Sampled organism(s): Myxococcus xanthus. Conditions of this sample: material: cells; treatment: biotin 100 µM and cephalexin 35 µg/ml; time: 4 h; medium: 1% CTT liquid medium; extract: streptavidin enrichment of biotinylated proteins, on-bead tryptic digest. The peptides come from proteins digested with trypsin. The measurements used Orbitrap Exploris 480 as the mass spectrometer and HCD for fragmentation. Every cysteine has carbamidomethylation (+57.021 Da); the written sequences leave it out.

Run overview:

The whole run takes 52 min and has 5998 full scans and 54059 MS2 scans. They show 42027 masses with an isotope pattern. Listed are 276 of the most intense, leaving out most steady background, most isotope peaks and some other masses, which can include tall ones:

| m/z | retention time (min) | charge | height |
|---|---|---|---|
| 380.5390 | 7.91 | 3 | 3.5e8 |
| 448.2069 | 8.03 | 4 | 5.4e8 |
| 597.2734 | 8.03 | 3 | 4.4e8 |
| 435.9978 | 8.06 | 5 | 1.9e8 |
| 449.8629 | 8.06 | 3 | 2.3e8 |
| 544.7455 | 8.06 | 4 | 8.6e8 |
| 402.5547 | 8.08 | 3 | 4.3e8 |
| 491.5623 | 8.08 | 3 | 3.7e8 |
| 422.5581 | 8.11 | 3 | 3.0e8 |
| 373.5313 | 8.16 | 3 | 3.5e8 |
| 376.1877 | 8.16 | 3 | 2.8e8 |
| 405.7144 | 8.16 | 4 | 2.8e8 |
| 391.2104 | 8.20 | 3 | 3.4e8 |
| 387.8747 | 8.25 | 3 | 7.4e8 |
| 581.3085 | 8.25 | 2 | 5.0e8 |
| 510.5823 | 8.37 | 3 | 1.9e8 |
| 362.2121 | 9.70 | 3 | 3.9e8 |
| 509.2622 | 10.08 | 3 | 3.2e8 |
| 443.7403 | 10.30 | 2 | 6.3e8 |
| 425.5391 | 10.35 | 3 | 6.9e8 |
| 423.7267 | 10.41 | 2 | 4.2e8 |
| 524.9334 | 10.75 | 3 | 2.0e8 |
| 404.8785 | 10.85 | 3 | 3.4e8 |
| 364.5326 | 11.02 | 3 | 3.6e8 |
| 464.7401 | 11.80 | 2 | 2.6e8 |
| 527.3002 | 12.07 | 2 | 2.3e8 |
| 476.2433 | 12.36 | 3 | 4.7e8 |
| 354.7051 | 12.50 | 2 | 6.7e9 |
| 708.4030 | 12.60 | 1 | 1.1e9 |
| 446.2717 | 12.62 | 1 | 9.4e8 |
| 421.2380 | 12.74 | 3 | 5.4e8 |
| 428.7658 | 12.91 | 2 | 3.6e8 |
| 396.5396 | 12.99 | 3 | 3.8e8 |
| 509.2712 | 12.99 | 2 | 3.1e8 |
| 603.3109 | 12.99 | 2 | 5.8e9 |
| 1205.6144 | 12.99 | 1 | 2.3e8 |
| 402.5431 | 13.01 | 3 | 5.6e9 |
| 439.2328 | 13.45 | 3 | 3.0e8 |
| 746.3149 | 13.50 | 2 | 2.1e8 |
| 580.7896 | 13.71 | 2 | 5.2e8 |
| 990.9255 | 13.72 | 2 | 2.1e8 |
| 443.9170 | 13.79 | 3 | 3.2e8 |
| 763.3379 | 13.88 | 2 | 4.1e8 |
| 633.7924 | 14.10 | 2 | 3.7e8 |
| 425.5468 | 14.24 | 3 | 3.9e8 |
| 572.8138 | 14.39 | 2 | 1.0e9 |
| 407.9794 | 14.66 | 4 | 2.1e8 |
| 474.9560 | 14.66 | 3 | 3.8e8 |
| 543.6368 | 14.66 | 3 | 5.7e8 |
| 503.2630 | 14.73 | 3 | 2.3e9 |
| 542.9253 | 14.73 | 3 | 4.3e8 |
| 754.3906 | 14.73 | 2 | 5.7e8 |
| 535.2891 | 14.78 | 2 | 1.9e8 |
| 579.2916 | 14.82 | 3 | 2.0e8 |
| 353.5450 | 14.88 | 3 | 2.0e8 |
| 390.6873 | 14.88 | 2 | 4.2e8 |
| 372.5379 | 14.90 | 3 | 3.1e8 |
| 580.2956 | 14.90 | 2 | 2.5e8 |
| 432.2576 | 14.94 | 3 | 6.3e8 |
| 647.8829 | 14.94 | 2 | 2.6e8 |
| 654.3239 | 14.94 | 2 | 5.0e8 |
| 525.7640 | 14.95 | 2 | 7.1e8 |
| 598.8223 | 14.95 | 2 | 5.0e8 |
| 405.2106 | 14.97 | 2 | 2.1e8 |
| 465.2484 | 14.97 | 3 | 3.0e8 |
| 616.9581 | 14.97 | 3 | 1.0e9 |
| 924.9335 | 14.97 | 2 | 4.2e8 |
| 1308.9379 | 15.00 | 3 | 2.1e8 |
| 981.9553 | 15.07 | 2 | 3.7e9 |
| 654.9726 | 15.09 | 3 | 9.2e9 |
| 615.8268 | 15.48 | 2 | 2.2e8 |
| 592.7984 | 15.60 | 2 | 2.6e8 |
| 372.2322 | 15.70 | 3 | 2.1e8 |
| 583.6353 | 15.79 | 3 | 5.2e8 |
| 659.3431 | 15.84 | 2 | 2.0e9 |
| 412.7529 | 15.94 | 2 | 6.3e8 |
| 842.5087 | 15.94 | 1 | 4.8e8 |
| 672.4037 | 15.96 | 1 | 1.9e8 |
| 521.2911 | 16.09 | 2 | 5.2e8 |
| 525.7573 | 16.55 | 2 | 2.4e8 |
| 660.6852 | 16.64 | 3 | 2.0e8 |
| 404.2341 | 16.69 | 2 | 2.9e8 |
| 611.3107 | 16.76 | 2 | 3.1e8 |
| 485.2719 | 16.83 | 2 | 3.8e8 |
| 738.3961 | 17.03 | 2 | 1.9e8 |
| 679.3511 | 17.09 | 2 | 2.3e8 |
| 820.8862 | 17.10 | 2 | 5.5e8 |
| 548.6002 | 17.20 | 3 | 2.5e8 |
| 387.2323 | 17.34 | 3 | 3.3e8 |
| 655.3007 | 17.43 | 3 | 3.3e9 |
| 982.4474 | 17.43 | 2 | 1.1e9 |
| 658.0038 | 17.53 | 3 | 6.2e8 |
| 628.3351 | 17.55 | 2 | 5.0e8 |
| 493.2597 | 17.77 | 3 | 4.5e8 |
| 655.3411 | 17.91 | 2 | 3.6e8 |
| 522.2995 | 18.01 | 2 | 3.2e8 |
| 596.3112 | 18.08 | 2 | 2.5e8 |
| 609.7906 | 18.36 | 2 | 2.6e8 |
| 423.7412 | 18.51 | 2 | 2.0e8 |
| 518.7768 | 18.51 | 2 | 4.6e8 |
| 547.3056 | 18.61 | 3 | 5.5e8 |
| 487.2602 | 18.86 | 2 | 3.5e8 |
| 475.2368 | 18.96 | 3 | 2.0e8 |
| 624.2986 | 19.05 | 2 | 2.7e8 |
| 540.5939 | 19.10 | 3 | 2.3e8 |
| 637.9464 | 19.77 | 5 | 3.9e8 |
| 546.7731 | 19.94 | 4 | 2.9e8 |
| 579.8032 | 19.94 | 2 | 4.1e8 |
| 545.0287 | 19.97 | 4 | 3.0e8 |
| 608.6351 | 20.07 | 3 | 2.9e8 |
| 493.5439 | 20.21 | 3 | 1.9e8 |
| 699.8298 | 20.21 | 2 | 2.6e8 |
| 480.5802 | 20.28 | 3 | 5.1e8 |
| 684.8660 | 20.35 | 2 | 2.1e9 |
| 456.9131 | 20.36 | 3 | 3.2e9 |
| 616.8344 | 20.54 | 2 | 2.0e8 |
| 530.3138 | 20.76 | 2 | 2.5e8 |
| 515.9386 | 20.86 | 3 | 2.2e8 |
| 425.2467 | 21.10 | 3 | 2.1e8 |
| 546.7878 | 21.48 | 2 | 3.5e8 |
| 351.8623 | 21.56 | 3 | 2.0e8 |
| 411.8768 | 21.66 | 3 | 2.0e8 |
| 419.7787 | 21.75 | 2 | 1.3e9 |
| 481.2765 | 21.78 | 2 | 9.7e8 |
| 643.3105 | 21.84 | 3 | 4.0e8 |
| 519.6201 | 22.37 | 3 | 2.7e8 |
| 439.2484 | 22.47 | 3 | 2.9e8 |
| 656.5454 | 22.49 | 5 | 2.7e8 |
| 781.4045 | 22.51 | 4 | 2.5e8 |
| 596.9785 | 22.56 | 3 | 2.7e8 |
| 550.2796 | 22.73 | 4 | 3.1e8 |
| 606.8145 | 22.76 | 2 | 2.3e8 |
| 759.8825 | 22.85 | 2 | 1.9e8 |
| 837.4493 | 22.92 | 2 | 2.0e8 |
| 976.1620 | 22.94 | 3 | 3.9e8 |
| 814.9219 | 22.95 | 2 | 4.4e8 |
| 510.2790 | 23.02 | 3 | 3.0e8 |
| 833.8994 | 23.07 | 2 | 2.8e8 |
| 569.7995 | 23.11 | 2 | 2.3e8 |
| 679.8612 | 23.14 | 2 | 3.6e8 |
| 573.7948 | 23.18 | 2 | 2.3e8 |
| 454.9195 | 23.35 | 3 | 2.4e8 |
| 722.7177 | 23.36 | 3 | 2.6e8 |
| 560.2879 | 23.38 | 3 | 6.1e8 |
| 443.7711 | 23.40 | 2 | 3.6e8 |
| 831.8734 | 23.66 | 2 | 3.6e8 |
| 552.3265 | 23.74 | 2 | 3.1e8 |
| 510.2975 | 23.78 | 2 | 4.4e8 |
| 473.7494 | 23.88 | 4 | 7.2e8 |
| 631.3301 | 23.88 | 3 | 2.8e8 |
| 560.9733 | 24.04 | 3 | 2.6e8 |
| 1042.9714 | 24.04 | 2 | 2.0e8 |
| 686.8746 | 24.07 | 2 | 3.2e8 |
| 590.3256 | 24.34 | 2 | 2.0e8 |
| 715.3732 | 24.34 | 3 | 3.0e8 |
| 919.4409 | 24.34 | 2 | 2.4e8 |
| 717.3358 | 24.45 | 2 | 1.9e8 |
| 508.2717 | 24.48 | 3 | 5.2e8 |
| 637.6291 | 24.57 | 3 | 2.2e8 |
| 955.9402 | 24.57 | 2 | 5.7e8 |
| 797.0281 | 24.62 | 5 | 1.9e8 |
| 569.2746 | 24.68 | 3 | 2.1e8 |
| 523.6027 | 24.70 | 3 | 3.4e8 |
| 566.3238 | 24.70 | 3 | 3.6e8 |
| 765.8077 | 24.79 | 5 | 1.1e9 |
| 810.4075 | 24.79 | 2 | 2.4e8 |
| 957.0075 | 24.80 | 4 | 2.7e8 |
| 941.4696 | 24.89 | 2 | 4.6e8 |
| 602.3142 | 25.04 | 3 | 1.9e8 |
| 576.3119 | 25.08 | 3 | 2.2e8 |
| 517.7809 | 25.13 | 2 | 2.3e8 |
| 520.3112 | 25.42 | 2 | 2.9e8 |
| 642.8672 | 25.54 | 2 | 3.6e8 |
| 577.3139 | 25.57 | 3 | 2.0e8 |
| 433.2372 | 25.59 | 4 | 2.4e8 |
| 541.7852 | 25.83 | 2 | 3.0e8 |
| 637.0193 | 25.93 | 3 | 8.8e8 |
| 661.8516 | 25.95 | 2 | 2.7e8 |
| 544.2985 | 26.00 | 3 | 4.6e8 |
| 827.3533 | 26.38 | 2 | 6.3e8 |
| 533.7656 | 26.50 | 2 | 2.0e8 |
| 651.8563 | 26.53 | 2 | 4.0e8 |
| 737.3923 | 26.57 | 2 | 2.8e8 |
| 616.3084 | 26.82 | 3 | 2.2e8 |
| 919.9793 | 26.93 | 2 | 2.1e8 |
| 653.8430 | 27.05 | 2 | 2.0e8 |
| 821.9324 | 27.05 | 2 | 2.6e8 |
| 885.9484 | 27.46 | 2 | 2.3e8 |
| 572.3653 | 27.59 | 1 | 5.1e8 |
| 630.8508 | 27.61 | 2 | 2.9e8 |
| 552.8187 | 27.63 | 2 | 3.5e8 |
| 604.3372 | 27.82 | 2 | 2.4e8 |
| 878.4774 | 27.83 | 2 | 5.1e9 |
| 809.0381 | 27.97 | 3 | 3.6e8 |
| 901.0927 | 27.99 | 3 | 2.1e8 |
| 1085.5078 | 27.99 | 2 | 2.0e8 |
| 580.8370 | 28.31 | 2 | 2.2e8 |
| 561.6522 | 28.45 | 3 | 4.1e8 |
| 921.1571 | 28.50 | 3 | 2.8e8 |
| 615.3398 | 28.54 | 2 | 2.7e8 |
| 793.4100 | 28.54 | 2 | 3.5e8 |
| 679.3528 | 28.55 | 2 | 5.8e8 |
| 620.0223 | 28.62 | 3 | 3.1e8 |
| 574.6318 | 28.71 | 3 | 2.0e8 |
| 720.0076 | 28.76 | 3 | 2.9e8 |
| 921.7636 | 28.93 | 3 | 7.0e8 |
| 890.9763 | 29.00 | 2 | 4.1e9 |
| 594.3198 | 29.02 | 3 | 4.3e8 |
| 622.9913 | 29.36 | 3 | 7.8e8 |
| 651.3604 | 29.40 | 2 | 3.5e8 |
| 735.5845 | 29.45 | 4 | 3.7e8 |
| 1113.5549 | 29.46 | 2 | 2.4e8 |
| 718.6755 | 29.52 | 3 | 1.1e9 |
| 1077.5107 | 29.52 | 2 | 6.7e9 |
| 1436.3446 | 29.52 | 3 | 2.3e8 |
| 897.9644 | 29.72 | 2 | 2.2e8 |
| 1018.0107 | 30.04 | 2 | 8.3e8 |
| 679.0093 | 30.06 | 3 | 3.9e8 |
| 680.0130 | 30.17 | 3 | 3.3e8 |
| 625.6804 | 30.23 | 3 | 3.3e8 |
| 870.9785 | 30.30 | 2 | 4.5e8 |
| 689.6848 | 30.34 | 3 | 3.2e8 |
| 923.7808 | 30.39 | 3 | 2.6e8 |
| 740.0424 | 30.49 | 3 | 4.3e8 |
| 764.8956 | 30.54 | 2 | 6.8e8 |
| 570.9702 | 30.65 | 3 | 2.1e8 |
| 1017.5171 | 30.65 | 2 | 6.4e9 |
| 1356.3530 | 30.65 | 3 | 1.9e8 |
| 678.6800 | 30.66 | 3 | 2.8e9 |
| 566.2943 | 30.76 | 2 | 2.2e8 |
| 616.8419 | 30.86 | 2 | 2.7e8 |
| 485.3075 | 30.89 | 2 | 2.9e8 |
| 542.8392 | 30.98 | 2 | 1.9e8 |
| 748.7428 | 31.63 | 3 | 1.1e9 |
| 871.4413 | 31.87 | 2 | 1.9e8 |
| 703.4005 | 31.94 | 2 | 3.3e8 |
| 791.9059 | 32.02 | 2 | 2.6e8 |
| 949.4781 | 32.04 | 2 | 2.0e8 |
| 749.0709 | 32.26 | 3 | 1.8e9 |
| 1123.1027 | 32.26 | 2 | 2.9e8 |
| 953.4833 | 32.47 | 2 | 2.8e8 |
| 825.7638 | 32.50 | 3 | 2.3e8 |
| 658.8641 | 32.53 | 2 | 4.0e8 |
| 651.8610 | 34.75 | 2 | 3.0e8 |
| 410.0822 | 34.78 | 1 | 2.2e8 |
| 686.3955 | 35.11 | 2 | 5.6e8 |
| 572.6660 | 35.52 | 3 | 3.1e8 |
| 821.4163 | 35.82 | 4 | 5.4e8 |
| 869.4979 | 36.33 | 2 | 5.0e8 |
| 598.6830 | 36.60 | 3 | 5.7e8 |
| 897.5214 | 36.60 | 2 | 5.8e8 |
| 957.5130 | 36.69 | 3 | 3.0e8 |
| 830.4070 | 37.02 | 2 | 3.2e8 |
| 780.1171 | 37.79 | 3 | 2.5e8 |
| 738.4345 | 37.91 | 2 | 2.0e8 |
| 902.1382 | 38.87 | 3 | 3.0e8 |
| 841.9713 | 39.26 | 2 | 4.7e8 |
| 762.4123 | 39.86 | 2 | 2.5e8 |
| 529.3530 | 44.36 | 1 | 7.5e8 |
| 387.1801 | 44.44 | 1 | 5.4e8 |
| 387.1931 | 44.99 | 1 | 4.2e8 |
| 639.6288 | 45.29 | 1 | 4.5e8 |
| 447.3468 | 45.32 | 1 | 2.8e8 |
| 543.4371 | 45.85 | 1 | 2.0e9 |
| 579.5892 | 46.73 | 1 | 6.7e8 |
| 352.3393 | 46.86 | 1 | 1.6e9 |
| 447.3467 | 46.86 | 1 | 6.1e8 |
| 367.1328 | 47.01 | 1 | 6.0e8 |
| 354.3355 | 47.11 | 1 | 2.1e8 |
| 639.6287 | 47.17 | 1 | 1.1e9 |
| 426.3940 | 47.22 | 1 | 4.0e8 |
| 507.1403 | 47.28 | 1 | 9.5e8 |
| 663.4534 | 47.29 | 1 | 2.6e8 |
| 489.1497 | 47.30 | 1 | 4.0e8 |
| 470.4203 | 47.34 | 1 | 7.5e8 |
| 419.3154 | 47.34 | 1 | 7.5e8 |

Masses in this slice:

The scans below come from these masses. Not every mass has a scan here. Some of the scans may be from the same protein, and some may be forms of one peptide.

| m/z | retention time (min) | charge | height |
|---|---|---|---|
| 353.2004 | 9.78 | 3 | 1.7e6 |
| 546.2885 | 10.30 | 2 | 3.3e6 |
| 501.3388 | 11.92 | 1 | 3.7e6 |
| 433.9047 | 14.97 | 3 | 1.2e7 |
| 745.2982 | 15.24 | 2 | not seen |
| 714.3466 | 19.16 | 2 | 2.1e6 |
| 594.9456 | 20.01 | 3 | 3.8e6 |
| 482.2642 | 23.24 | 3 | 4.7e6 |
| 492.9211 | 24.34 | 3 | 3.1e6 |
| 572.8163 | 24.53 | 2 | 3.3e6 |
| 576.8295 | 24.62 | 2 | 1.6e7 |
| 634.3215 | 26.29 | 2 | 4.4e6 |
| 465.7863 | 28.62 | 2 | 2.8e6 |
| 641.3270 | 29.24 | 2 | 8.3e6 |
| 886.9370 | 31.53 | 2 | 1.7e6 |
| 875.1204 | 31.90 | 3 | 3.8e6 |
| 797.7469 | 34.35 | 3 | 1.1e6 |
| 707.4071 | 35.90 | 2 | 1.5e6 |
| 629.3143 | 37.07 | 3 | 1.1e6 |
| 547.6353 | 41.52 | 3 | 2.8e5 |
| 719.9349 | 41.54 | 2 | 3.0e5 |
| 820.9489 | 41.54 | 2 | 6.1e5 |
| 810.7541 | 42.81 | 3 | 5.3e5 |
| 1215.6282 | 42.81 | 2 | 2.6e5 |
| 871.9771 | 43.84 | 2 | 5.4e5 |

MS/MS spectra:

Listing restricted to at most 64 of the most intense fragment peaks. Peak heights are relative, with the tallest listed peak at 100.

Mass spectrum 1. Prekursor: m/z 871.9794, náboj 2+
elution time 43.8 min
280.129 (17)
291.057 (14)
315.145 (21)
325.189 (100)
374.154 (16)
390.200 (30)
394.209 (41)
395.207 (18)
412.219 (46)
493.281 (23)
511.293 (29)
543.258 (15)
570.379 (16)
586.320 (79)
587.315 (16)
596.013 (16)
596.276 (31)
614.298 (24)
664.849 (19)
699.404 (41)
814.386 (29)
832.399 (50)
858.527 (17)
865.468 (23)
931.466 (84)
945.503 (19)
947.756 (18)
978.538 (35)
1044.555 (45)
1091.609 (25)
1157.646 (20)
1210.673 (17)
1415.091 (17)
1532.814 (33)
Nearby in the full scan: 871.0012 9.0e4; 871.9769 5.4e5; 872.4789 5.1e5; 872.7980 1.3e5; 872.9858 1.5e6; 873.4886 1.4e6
Annotation: 390.200 (y4), 586.320 (y6 +PV), 699.404 (y7 +L), 543.258 (b4), 614.298 (b5 +A), 832.399 (b7 +FA), 931.466 (b8 +V), 1044.555 (b9 +L), 1157.646 (b10 +L), 596.276 (b5-H2O), 814.386 (b7-H2O), 315.145 (WQ internal), 325.189 (PVQ internal), 412.219 (PVQS internal)
Matches:
- EVWQAFAVLLPVQSVG - 0.90

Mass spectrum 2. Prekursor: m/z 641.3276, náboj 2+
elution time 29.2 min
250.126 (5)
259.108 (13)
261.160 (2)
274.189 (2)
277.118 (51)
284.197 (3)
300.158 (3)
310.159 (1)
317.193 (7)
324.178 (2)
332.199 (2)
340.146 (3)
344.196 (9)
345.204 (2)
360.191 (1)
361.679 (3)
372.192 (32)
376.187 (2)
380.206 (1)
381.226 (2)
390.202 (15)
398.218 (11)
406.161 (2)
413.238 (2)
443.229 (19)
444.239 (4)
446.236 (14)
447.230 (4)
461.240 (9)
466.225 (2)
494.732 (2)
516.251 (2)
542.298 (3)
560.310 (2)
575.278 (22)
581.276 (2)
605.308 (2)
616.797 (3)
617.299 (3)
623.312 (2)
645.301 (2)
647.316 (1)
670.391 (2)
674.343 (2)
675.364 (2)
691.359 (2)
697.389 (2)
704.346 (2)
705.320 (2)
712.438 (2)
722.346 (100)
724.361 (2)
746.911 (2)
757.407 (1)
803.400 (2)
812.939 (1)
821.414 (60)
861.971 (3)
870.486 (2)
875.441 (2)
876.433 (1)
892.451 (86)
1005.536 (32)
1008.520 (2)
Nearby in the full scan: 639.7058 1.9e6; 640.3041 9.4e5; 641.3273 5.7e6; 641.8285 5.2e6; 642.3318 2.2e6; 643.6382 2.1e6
Annotation: 317.193 (y3 +AAR), 446.236 (y4 +E), 575.278 (y5 +E), 722.346 (y6 +F), 361.679 (y6^2+), 821.414 (y7 +V), 892.451 (y8 +A), 1005.536 (y9 +I), 277.118 (b2 +EF), 390.202 (b3 +I), 461.240 (b4 +A), 560.310 (b5 +V), 705.320 (y6-NH3), 803.400 (y7-H2O), 259.108 (b2-H2O), 372.192 (b3-H2O), 443.229 (b4-H2O), 542.298 (b5-H2O), 261.160 (FI internal), 284.197 (IAV internal), 332.199 (FIA internal), 376.187 (VFE internal), 406.161 (FEE internal)
Matches:
- EFIAVFEEAAR - 0.99

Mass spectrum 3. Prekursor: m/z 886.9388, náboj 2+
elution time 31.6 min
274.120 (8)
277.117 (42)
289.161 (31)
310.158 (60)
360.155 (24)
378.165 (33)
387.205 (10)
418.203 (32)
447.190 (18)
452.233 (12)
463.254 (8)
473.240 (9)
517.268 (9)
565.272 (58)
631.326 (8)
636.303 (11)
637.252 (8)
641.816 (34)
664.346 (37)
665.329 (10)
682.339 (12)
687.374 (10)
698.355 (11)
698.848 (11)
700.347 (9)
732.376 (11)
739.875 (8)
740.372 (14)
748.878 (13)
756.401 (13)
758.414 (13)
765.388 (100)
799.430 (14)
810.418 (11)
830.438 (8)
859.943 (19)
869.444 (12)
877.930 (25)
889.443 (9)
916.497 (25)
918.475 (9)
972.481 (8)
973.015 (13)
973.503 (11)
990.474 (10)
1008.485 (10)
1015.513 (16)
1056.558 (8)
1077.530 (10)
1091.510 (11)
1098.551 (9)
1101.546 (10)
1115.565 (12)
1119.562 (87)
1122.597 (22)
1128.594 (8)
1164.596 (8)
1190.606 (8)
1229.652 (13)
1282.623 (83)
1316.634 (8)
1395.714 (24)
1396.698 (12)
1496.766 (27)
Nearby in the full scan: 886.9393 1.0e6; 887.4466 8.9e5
Annotation: 289.161 (y2 +NR), 418.203 (y3 +E), 565.272 (y4 +F), 664.346 (y5 +V), 765.388 (y6 +T), 1119.562 (y7 +K[Biotin]), 1282.623 (y8 +Y), 641.816 (y8^2+), 1395.714 (y9 +L), 698.355 (y9^2+), 1496.766 (y10 +T), 748.878 (y10^2+), 277.117 (b2 +FE), 378.165 (b3 +T), 1008.485 (b6 +LYK[Biotin]), 1101.546 (y7-H2O), 739.875 (y10-H2O^2+), 740.372 (y10-NH3^2+), 360.155 (b3-H2O), 473.240 (b4-H2O), 636.303 (b5-H2O), 990.474 (b6-H2O), 1091.510 (b7-H2O), 877.930 (prec-H2O^2+), 631.326 (LYK[Biotin] internal), 732.376 (TLYK[Biotin] internal)
Matches:
- FETLYK[Biotin]TVFENR - 0.90

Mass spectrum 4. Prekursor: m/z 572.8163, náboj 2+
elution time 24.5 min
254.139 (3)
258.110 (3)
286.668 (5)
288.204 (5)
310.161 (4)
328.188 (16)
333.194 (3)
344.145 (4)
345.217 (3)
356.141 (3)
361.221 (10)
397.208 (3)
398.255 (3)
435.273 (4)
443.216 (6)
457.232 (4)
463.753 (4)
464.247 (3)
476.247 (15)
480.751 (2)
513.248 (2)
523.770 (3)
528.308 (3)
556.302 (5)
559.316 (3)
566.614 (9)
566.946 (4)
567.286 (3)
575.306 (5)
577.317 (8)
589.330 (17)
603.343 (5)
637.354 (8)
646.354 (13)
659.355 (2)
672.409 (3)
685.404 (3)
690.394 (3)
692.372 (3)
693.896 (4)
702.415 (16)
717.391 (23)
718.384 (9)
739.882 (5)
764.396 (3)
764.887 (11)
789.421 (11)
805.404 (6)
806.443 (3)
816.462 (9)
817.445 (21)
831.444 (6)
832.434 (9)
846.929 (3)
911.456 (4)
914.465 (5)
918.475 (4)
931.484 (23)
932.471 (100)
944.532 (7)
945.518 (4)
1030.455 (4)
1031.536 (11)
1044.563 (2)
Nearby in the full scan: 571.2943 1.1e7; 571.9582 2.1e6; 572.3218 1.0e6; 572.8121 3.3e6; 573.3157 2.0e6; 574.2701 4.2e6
Annotation: 361.221 (y3 +VSR), 476.247 (y4 +D), 589.330 (y5 +L), 702.415 (y6 +L), 817.445 (y7 +D), 932.471 (y8 +D), 1031.536 (y9 +V), 328.188 (b3 +LVD), 443.216 (b4 +D), 556.302 (b5 +L), 914.465 (y8-H2O), 528.308 (a5), 344.145 (DDL internal), 457.232 (DDLL internal)
Matches:
- LVDDLLDVSR - 0.99
Probably mixed in: VLDVASALEAR (2+, m/z 572.32): 646.354 (y6), 717.391 (y7), 816.462 (y8), 931.484 (y9)

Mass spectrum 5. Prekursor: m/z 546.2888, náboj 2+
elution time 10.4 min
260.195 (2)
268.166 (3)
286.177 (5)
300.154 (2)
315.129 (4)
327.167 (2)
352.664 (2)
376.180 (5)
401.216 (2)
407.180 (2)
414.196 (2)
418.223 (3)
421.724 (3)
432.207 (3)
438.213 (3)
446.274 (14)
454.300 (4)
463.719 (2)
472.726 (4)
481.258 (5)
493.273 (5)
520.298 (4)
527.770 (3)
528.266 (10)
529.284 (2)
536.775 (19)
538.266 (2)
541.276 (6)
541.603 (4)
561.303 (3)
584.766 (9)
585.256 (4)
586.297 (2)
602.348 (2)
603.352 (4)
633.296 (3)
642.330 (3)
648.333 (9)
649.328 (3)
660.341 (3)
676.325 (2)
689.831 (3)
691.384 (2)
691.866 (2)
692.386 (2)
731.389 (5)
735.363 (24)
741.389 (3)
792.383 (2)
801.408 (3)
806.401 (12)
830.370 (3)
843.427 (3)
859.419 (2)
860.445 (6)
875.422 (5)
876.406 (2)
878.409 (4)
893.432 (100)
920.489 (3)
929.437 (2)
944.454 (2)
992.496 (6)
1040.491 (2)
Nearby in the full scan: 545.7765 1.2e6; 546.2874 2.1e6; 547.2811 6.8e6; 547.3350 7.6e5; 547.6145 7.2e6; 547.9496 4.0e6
Annotation: 446.274 (y4), 561.303 (y5 +D), 648.333 (y6 +S), 735.363 (y7 +S), 806.401 (y8 +A), 893.432 (y9 +S), 992.496 (y10 +V), 286.177 (b3 +VVS), 875.422 (y9-H2O), 876.406 (y9-NH3), 438.213 (y9-H2O^2+), 268.166 (b3-H2O)
Matches:
- VVSASSDGTLR - 0.99

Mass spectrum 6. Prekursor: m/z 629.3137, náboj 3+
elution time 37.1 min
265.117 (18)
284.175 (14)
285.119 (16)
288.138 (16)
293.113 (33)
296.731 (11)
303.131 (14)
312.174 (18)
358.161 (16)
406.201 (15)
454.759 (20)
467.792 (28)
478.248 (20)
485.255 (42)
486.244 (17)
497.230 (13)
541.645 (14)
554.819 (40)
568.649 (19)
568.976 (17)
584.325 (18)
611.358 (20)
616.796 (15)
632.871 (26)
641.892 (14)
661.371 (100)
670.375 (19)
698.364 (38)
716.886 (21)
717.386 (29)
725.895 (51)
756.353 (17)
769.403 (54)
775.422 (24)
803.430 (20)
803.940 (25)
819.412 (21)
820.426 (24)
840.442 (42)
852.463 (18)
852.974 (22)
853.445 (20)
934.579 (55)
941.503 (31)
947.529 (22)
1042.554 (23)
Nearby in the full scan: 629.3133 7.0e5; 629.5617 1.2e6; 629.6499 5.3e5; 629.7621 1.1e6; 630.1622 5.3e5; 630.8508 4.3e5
Annotation: 485.255 (y3 +YFR), 584.325 (y4 +V), 698.364 (y5 +N), 769.403 (y6 +A), 840.442 (y7 +A), 941.503 (y8 +T), 1042.554 (y9 +T), 303.131 (b3 +SNT), 285.119 (b3-H2O), 756.353 (b7-NH3), 358.161 (LED internal)
Matches:
- SNTLEDIATTAANVYFR - 0.90

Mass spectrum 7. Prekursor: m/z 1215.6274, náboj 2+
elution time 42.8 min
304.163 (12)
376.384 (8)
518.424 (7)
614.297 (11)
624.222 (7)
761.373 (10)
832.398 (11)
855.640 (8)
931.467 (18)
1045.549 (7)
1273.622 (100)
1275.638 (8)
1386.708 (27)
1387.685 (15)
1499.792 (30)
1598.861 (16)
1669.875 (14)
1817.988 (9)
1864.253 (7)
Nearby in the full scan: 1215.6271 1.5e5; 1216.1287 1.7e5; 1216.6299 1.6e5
Compared with scan 1, this peptide measures about 687.30 Da heavier. Recurring here: scan 1's b5, b7 and b8. Shifted by that mass: that scan's y6 to 1273.622 (y12 here), y7 to 1386.708 (y13 here).
Annotation: 304.163 (y2 +ER), 1273.622 (y12), 1386.708 (y13 +L), 1499.792 (y14 +L), 1598.861 (y15 +V), 614.297 (b5), 832.398 (b7 +FA), 931.467 (b8 +V)
Matches:
- EVWQAFAVLLPVQSVGVMGDER - 0.90

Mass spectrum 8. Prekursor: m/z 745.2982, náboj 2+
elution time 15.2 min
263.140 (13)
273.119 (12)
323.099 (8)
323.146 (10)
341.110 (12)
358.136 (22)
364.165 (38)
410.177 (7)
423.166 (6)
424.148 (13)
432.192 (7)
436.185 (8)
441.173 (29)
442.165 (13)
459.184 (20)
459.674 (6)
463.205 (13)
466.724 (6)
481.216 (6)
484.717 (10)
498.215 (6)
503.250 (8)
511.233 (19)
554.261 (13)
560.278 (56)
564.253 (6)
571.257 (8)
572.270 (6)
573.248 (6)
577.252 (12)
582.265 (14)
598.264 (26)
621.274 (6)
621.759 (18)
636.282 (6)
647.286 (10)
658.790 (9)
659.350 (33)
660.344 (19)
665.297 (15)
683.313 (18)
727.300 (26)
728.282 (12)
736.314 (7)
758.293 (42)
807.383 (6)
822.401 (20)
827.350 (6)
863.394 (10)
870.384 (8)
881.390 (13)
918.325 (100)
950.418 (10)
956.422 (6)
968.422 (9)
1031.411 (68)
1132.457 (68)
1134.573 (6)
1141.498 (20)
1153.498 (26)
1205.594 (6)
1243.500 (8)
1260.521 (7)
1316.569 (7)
Annotation: 364.165 (y3 +CGK), 511.233 (y4 +F), 598.264 (y5 +S), 758.293 (y6 +C), 918.325 (y7 +C), 1031.411 (y8 +L), 1132.457 (y9 +T), 1260.521 (y10 +Q), 358.136 (b3 +DNQ), 459.184 (b4 +T), 572.270 (b5 +L), 1243.500 (y10-NH3), 621.759 (y10-H2O^2+), 341.110 (b3-NH3), 441.173 (b4-H2O), 554.261 (b5-H2O)
Matches:
- DNQTLCCSFCGK - 0.99

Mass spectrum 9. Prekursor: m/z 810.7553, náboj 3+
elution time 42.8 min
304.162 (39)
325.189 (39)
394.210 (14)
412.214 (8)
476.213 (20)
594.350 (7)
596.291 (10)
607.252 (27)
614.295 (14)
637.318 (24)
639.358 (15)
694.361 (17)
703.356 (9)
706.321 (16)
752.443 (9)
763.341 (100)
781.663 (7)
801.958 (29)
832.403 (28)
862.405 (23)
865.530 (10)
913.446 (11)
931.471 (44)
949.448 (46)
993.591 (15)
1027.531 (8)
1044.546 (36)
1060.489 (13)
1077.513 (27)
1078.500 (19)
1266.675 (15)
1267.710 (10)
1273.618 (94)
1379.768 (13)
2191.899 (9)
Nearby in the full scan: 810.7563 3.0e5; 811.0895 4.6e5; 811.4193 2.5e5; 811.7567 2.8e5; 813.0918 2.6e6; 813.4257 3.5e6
The same neutral mass as scan 7, in a different charge state and at about the same time. Recurring here: that scan's b5, b7, b8, y2 and y12.
Annotation: 304.162 (y2 +ER), 476.213 (y4 +GD), 607.252 (y5 +M), 706.321 (y6 +V), 763.341 (y7 +G), 862.405 (y8 +V), 949.448 (y9 +S), 1077.513 (y10 +Q), 1273.618 (y12 +PV), 637.318 (y12^2+), 614.295 (b5), 832.403 (b7 +FA), 931.471 (b8 +V), 1044.546 (b9 +L), 1060.489 (y10-NH3), 596.291 (b5-H2O), 913.446 (b8-H2O), 1027.531 (b9-NH3), 325.189 (PVQ internal)
Matches:
- EVWQAFAVLLPVQSVGVMGDER - 0.99

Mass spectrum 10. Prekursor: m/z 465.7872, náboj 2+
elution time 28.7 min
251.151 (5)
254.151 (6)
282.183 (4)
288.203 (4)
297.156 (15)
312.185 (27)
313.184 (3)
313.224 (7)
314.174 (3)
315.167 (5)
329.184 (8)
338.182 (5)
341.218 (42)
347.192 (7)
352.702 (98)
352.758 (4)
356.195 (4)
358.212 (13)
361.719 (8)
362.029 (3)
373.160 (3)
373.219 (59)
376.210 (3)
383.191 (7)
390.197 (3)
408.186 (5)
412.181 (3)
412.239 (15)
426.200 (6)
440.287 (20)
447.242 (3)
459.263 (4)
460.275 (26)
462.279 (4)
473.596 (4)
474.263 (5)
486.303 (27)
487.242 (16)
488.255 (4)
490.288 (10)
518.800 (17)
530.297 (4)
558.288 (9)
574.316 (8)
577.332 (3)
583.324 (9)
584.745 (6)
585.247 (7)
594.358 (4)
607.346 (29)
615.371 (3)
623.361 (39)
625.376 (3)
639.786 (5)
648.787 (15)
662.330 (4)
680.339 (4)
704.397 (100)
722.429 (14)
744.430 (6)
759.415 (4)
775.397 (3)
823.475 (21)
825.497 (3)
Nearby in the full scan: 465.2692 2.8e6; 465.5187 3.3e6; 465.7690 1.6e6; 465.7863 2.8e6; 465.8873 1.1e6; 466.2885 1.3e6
Annotation: 347.192 (y3 +EAK), 460.275 (y4 +L), 607.346 (y5 +F), 704.397 (y6 +P), 352.702 (y6^2+), 329.184 (y3-H2O), 314.174 (LEA internal), 358.212 (LPF internal), 558.288 (PFLEA internal)
Matches:
- LLPFLEAK - 0.95
Probably mixed in: NLLVPGVEGGVTVHIPTR (4+, m/z 465.27): 341.218 (b3), 373.219 (y3), 440.287 (b4), 486.303 (y4), 594.358 (b6), 623.361 (y5), 722.429 (y6), 823.475 (y7)

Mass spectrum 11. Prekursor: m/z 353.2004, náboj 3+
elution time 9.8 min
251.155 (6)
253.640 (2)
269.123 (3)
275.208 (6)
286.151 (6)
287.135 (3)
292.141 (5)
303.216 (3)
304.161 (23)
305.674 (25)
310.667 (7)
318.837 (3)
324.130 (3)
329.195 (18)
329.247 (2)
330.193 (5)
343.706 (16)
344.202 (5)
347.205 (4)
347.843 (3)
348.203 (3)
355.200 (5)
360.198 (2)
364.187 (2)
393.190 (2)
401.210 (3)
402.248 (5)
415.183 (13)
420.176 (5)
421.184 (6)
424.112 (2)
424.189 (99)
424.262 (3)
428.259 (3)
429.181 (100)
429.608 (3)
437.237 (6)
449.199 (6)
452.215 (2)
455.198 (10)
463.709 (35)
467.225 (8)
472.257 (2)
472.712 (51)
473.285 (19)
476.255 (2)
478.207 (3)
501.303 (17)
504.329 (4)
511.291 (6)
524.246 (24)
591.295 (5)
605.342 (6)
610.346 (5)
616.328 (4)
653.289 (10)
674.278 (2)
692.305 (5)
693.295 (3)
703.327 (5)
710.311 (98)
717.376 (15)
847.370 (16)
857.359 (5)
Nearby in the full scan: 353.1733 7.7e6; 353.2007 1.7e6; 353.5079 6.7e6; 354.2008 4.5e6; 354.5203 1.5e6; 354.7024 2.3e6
Annotation: 275.208 (y2 +KK), 501.303 (y4 +PE), 251.155 (y4^2+), 616.328 (y5 +D), 717.376 (y6 +T), 437.237 (y8^2+ +GV)
Matches:
- LAGVTDPEKK - 0.90
Probably mixed in: LPHGEGYER (3+, m/z 353.17): 304.161 (y2), 348.203 (b3), 467.225 (y3), 524.246 (y4), 653.289 (y5), 710.311 (y6), 847.370 (y7)

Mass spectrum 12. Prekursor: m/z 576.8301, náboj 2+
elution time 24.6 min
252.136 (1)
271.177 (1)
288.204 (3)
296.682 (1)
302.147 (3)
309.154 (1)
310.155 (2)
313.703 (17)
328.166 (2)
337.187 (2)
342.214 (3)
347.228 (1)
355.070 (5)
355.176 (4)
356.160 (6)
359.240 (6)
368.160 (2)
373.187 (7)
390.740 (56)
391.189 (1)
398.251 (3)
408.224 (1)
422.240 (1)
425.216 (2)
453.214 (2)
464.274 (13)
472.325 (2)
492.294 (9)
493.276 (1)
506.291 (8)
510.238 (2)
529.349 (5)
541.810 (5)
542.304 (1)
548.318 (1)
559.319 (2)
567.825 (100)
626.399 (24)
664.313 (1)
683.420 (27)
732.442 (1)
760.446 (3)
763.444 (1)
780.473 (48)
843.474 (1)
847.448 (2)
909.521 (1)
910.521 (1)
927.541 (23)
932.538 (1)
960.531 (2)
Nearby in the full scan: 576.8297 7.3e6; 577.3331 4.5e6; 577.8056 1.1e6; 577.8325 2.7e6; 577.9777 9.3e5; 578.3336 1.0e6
Annotation: 288.204 (y2 +IR), 359.240 (y3 +A), 472.325 (y4 +L), 529.349 (y5 +G), 626.399 (y6 +P), 313.703 (y6^2+), 683.420 (y7 +G), 342.214 (y7^2+), 780.473 (y8 +P), 390.740 (y8^2+), 927.541 (y9 +F), 464.274 (y9^2+), 373.187 (b3 +QPF), 271.177 (y2-NH3), 763.444 (y8-NH3), 910.521 (y9-NH3), 355.176 (b3-H2O), 356.160 (b3-NH3), 453.214 (b4-NH3), 510.238 (b5-NH3), 664.313 (b7-NH3), 847.448 (b9-H2O), 960.531 (b10-H2O), 567.825 (prec-H2O^2+), 252.136 (PGP internal), 302.147 (FPG internal), 309.154 (PGPG internal), 422.240 (PGPGL internal), 493.276 (PGPGLA internal)
Matches:
- QPFPGPGLAIR - 0.99

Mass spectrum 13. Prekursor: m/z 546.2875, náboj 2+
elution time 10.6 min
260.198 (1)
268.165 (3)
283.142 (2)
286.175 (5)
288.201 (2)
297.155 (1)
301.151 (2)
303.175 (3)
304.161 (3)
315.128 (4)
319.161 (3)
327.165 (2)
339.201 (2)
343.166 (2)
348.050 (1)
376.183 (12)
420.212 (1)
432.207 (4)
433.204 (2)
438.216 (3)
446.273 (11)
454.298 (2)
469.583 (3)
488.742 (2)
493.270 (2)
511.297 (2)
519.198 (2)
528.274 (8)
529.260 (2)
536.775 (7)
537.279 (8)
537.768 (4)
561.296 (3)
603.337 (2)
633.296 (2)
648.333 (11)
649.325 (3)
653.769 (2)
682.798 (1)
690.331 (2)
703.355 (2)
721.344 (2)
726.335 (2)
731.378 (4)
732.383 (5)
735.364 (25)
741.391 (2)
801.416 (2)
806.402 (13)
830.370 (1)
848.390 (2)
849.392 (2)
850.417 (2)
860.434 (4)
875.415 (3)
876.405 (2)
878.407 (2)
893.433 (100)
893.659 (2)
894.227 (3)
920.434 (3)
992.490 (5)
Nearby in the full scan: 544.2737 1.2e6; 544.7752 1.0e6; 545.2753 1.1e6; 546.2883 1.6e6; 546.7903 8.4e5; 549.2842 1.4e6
The same precursor as scan 5 and at about the same time. The peaks in common include scan 5's b3, y4, y5, y6, y7, y8, y9 and y10.
Annotation: 288.201 (y2 +LR), 446.273 (y4 +GT), 561.296 (y5 +D), 648.333 (y6 +S), 735.364 (y7 +S), 806.402 (y8 +A), 893.433 (y9 +S), 992.490 (y10 +V), 286.175 (b3 +VVS), 875.415 (y9-H2O), 876.405 (y9-NH3), 438.216 (y9-H2O^2+), 268.165 (b3-H2O), 339.201 (b4-H2O), 537.279 (prec-H2O^2+), 537.768 (prec-NH3^2+)
Matches:
- VVSASSDGTLR - 0.99

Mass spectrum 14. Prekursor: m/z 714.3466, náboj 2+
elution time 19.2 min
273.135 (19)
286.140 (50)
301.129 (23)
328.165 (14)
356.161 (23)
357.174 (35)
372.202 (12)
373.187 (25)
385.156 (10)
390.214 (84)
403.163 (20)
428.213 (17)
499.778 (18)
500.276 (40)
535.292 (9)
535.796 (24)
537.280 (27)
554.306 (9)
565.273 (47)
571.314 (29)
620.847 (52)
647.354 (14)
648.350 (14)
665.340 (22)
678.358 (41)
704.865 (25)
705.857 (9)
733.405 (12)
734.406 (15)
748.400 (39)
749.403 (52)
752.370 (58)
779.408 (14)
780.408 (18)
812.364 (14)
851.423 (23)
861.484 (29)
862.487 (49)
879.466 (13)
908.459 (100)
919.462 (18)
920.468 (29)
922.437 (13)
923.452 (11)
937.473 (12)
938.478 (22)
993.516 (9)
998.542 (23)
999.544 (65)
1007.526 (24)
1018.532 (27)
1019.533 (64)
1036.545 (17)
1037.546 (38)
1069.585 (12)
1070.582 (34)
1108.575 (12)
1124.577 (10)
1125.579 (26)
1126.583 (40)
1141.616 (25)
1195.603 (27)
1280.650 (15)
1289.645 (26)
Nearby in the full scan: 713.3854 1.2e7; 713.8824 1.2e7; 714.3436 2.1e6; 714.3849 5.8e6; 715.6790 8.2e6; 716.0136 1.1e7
Annotation: 390.214 (y4), 537.280 (y5 +F), 665.340 (y7 +GA), 752.370 (y8 +S), 851.423 (y9 +V), 908.459 (y10 +G), 1007.526 (y11 +V), 1108.575 (y12 +T), 1195.603 (y13 +S), 372.202 (y4-H2O), 373.187 (y4-NH3), 403.163 (b4-H2O)
Matches:
- TMSTVGVSGAFSGAR - 0.90

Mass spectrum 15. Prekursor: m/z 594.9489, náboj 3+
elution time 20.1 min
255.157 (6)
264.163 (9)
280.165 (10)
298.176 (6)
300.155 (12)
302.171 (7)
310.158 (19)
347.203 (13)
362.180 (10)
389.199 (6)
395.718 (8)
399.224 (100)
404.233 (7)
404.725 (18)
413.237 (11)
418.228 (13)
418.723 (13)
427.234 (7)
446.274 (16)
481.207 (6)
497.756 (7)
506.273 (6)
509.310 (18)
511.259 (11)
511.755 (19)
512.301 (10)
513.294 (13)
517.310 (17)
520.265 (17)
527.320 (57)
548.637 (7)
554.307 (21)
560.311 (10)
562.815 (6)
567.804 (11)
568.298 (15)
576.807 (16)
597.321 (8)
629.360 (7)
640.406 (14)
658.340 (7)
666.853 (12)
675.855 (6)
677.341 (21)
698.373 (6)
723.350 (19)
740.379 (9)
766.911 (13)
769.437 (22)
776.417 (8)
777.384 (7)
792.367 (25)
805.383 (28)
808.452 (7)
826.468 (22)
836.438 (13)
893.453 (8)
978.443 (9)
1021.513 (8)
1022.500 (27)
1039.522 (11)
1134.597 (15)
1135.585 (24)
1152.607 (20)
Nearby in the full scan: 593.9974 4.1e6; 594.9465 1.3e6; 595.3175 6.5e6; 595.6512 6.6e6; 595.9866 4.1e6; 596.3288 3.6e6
Annotation: 347.203 (y3 +TAR), 446.274 (y4 +V), 517.310 (y5 +A), 677.341 (y6 +C), 792.367 (y7 +D), 978.443 (y8 +W), 300.155 (b3 +LEG), 805.383 (b8), 777.384 (a8)
Matches:
- LEGHDGPVWDCAVTAR - 0.90

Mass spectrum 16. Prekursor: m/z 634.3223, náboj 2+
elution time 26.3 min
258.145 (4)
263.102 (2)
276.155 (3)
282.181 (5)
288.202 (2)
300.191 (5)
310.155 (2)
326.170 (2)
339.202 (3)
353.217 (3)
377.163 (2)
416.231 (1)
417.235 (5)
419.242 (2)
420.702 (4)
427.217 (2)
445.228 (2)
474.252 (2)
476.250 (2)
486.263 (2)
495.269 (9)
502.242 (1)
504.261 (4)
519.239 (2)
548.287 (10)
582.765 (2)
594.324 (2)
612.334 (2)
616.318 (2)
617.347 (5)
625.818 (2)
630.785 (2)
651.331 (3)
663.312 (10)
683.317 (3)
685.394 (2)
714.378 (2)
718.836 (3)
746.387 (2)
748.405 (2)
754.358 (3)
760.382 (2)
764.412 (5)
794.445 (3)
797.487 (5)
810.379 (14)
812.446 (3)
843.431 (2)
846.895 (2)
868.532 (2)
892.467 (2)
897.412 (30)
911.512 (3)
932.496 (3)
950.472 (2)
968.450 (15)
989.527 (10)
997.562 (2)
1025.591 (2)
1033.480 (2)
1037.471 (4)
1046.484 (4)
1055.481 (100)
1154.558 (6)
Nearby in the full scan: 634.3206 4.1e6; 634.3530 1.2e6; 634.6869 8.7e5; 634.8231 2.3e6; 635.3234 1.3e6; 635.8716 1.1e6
Annotation: 288.202 (y2 +LR), 419.242 (y3 +M), 548.287 (y4 +E), 663.312 (y5 +D), 810.379 (y6 +F), 897.412 (y7 +S), 968.450 (y8 +A), 1055.481 (y9 +S), 1154.558 (y10 +V), 300.191 (b3 +LVS), 1037.471 (y9-H2O), 519.239 (y9-H2O^2+), 282.181 (b3-H2O), 353.217 (b4-H2O), 258.145 (VSA internal), 263.102 (FD internal)
Matches:
- LVSASFDEMLR - 0.99

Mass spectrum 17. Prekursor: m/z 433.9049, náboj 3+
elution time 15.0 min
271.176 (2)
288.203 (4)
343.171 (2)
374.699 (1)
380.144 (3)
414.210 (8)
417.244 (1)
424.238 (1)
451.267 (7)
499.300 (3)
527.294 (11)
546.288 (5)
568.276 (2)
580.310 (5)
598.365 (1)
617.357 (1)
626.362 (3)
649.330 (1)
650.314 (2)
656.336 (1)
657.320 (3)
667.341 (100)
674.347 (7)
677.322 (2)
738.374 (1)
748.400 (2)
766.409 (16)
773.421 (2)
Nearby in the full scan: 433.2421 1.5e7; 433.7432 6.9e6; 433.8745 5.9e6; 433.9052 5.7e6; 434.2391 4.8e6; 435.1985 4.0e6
Annotation: 288.203 (y2 +IR), 417.244 (y3 +E), 546.288 (y4 +E), 674.347 (y5 +Q), 773.421 (y6 +V), 343.171 (b3 +RAD), 414.210 (b4 +A), 527.294 (b5 +I), 626.362 (b6 +V), 271.176 (y2-NH3), 656.336 (y5-H2O), 657.320 (y5-NH3), 499.300 (a5), 598.365 (a6)
Matches:
- RADAIVQEEIR - 0.99
Probably mixed in: VVSEYLR (2+, m/z 433.24): 451.267 (y3), 580.310 (y4), 667.341 (y5), 766.409 (y6)

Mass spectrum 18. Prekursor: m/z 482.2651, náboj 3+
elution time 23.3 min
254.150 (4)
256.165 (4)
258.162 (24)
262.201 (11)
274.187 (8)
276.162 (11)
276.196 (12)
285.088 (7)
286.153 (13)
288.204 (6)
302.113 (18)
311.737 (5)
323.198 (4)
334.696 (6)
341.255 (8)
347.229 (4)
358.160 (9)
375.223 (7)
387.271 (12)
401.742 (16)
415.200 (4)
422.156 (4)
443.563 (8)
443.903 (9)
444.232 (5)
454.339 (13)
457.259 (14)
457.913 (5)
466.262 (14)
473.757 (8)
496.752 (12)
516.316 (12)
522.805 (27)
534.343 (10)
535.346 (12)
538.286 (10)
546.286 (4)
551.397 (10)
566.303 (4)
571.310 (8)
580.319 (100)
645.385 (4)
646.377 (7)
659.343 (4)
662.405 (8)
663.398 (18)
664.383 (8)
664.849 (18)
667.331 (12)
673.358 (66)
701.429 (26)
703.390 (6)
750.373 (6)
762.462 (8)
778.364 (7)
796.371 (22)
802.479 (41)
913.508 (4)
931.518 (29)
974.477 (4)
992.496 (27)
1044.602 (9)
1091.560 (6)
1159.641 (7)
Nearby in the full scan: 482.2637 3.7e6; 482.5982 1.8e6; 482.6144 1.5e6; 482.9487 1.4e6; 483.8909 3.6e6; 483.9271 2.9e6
Annotation: 274.187 (y2 +VR), 387.271 (y3 +L), 516.316 (y4 +E), 701.429 (y6 +GK), 802.479 (y7 +T), 401.742 (y7^2+), 931.518 (y8 +E), 466.262 (y8^2+), 1044.602 (y9 +L), 522.805 (y9^2+), 1159.641 (y10 +D), 580.319 (y10^2+), 673.358 (y11^2+ +W), 286.153 (b2 +VW), 913.508 (y8-H2O), 457.259 (y8-H2O^2+), 571.310 (y10-H2O^2+), 664.849 (y11-NH3^2+), 258.162 (a2), 302.113 (WD internal), 358.160 (DLE internal), 415.200 (WDL internal)
Matches:
- VWDLETGKELVR - 0.99
Probably mixed in: LLKVPVEEYVEK (3+, m/z 482.61): 375.223 (y3), 454.339 (b4), 538.286 (y4), 667.331 (y5), 796.371 (y6), 992.496 (y8), 1091.560 (y9)

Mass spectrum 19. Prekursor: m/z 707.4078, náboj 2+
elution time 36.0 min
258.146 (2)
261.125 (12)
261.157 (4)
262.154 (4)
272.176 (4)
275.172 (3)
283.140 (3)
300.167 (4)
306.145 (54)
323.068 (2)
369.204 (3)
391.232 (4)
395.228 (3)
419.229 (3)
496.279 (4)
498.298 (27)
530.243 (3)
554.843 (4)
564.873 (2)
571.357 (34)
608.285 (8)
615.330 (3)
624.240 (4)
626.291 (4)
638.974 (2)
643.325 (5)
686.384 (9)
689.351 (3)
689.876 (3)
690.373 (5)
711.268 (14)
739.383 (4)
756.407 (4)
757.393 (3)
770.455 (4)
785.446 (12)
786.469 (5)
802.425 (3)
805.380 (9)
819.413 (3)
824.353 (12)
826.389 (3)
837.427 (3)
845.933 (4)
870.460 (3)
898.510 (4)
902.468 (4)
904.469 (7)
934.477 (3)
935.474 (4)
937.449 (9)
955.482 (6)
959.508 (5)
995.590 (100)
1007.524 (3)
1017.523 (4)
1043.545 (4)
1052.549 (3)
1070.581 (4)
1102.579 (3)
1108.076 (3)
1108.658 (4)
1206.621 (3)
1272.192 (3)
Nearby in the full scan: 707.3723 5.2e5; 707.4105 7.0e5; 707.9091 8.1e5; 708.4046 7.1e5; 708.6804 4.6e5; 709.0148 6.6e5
Annotation: 262.154 (y2 +SR), 571.357 (y5 +PLV), 686.384 (y6 +D), 785.446 (y7 +V), 995.590 (y9 +PL), 498.298 (y9^2+), 554.843 (y10^2+ +L), 306.145 (b3 +SAF), 419.229 (b4 +L), 391.232 (a4)
Matches:
- SAFLPLVDPLVSR - 0.99

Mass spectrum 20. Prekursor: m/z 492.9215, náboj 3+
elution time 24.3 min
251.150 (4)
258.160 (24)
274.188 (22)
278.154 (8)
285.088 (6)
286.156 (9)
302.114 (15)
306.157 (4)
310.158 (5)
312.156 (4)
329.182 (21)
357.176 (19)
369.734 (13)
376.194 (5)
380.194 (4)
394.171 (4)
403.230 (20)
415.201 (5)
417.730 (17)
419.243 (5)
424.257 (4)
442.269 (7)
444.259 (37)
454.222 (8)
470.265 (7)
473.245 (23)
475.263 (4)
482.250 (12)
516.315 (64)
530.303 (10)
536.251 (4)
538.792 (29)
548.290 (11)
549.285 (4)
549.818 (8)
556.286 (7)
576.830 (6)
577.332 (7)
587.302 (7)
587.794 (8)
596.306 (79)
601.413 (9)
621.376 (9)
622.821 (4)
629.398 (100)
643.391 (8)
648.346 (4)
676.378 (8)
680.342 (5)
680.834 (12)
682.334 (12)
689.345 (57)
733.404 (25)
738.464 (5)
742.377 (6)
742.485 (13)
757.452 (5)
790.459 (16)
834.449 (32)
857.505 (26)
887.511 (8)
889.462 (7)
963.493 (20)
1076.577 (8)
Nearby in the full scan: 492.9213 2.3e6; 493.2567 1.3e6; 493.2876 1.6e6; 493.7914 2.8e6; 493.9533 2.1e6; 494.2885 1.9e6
Annotation: 306.157 (y2 +MR), 419.243 (y3 +L), 548.290 (y4 +E), 676.378 (y5 +K), 733.404 (y6 +G), 834.449 (y7 +T), 417.730 (y7^2+), 963.493 (y8 +E), 482.250 (y8^2+), 1076.577 (y9 +L), 538.792 (y9^2+), 596.306 (y10^2+ +D), 689.345 (y11^2+ +W), 286.156 (b2 +VW), 473.245 (y8-H2O^2+), 587.302 (y10-H2O^2+), 587.794 (y10-NH3^2+), 680.342 (y11-H2O^2+), 680.834 (y11-NH3^2+), 258.160 (a2), 302.114 (WD internal), 415.201 (WDL internal)
Matches:
- VWDLETGKELMR - 0.99

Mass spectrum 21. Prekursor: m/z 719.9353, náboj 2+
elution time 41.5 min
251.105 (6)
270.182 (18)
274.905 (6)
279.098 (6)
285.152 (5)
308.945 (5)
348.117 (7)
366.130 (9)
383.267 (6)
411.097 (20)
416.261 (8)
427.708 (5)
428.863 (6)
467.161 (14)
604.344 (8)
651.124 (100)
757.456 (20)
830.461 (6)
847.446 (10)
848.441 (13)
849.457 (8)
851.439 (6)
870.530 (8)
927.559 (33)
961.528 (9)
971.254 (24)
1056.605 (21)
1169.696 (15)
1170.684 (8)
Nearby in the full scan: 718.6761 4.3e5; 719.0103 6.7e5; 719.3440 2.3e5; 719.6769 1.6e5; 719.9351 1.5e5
Annotation: 416.261 (y4), 757.456 (y7 +ELV), 870.530 (y8 +L), 927.559 (y9 +G), 1056.605 (y10 +E), 1169.696 (y11 +L), 270.182 (b3 +GIV), 383.267 (b4 +L)
Matches:
- GIVLEGLELVAVAR - 0.90

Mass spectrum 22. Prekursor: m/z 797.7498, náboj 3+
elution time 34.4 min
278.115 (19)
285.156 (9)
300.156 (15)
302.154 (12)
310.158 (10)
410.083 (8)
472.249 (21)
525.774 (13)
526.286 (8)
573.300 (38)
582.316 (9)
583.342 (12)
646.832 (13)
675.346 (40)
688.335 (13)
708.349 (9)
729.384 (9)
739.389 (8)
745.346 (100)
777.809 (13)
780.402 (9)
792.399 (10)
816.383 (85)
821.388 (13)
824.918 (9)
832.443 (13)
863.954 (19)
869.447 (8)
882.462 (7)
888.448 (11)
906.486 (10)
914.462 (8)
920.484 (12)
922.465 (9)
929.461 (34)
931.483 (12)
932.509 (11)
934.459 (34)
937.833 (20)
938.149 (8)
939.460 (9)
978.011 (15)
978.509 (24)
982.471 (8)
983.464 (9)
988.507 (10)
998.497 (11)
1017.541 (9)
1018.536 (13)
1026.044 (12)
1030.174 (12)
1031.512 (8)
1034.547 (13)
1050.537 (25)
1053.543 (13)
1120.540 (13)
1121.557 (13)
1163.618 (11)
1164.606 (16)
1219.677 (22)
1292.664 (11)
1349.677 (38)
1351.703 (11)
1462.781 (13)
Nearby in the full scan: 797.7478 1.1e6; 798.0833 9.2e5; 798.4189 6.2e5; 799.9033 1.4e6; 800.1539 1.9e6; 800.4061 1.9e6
Annotation: 472.249 (y4), 573.300 (y5 +T), 688.335 (y6 +D), 745.346 (y7 +G), 816.383 (y8 +A), 929.461 (y9 +L), 931.483 (y18^2+), 302.154 (b3 +AMV), 780.402 (b7), 922.465 (b9 +AA), 1050.537 (b10 +Q), 525.774 (b10^2+), 1163.618 (b11 +L), 582.316 (b11^2+), 1292.664 (b12 +E), 646.832 (b12^2+), 1349.677 (b13 +G), 675.346 (b13^2+), 1462.781 (b14 +L), 300.156 (LEG internal)
Matches:
- AMVVELHAAQLEGLLAGDTPEAR - 0.99

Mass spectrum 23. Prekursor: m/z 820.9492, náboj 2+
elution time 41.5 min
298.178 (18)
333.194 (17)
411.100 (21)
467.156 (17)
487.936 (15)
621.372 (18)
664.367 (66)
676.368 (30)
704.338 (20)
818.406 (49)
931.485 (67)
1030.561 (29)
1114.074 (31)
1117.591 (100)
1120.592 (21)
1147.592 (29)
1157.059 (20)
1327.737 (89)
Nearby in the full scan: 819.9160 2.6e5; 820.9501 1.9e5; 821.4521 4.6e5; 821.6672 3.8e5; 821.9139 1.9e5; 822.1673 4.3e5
Annotation: 333.194 (y2 +WK), 818.406 (y7), 931.485 (y8 +L), 1030.561 (y9 +V), 1117.591 (y10 +S), 1327.737 (y12 +PL), 664.367 (y12^2+), 298.178 (PLS internal)
Matches:
- EALPLSVLADVAEWK - 0.90

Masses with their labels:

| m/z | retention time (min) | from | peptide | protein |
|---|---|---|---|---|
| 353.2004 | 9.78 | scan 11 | LAGVTDPEKK | guaA |
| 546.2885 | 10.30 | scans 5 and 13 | VVSASSDGTLR | WD domain, G-beta repeat protein (Q1D4W8) |
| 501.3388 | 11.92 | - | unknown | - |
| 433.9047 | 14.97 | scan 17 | RADAIVQEEIR | guaA |
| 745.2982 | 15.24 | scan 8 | DNQTLCCSFCGK | clpX |
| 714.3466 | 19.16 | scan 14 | TMSTVGVSGAFSGAR | non-specific serine/threonine protein kinase (A0A7Y4MUV7) |
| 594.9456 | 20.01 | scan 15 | LEGHDGPVWDCAVTAR | WD domain, G-beta repeat protein (Q1D4W8) |
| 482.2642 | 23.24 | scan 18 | VWDLETGKELVR | WD domain, G-beta repeat protein (Q1D4W8) |
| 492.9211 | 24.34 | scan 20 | VWDLETGKELMR | WD domain, G-beta repeat protein (Q1D4W8) |
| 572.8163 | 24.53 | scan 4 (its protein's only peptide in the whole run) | LVDDLLDVSR | histidine kinase (A0AAE6FV76) (rests on one peptide) |
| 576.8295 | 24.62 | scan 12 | QPFPGPGLAIR | guaA |
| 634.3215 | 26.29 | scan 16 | LVSASFDEMLR | WD domain, G-beta repeat protein (Q1D4W8) |
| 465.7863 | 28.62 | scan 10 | LLPFLEAK | gltX |
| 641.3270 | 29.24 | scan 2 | EFIAVFEEAAR | guaA |
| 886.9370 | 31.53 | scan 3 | FETLYK[Biotin]TVFENR | arsenite-transporting ATPase (A0AA46PYB2) |
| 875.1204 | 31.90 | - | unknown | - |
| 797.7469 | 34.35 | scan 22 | AMVVELHAAQLEGLLAGDTPEAR | Lantibiotic modification protein (Q1D8F5) |
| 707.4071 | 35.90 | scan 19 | SAFLPLVDPLVSR | Lantibiotic modification protein (Q1D8F5) |
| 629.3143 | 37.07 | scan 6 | SNTLEDIATTAANVYFR | gltX |
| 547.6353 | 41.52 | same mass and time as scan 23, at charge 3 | EALPLSVLADVAEWK | WD domain, G-beta repeat protein (Q1D4W8) |
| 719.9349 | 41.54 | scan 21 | GIVLEGLELVAVAR | WD domain, G-beta repeat protein (Q1D4W8) |
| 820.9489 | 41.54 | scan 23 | EALPLSVLADVAEWK | WD domain, G-beta repeat protein (Q1D4W8) |
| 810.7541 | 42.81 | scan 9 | EVWQAFAVLLPVQSVGVMGDER | guaA |
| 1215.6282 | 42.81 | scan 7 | EVWQAFAVLLPVQSVGVMGDER | guaA |
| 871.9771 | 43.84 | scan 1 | EVWQAFAVLLPVQSVG | guaA |

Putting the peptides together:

- Scans 1, 2, 7, 9, 11, 12 and 17: 6 peptides of GMP synthase [glutamine-hydrolyzing] (guaA, Q1D5W6). These scans cover residues 291-300, 307-317, 393-403, 418-428 and 435-456 of its 517 residues.
- Scans 5, 13, 15, 16, 18, 20, 21 and 23: 7 peptides of WD domain, G-beta repeat protein (MXAN_4130, Q1D4W8). These scans cover residues 304-332, 635-645, 676-686, 933-960 and 974-985 of its 1399 residues.
- Scans 6 and 10: 2 peptides of Glutamate--tRNA ligase (gltX, Q1D8Y1). These scans cover residues 337-344 and 365-381 of its 479 residues.
- Scans 19 and 22: 2 peptides of Lantibiotic modification protein (MXAN_2857, Q1D8F5). These scans cover residues 132-144 and 189-211 of its 1107 residues.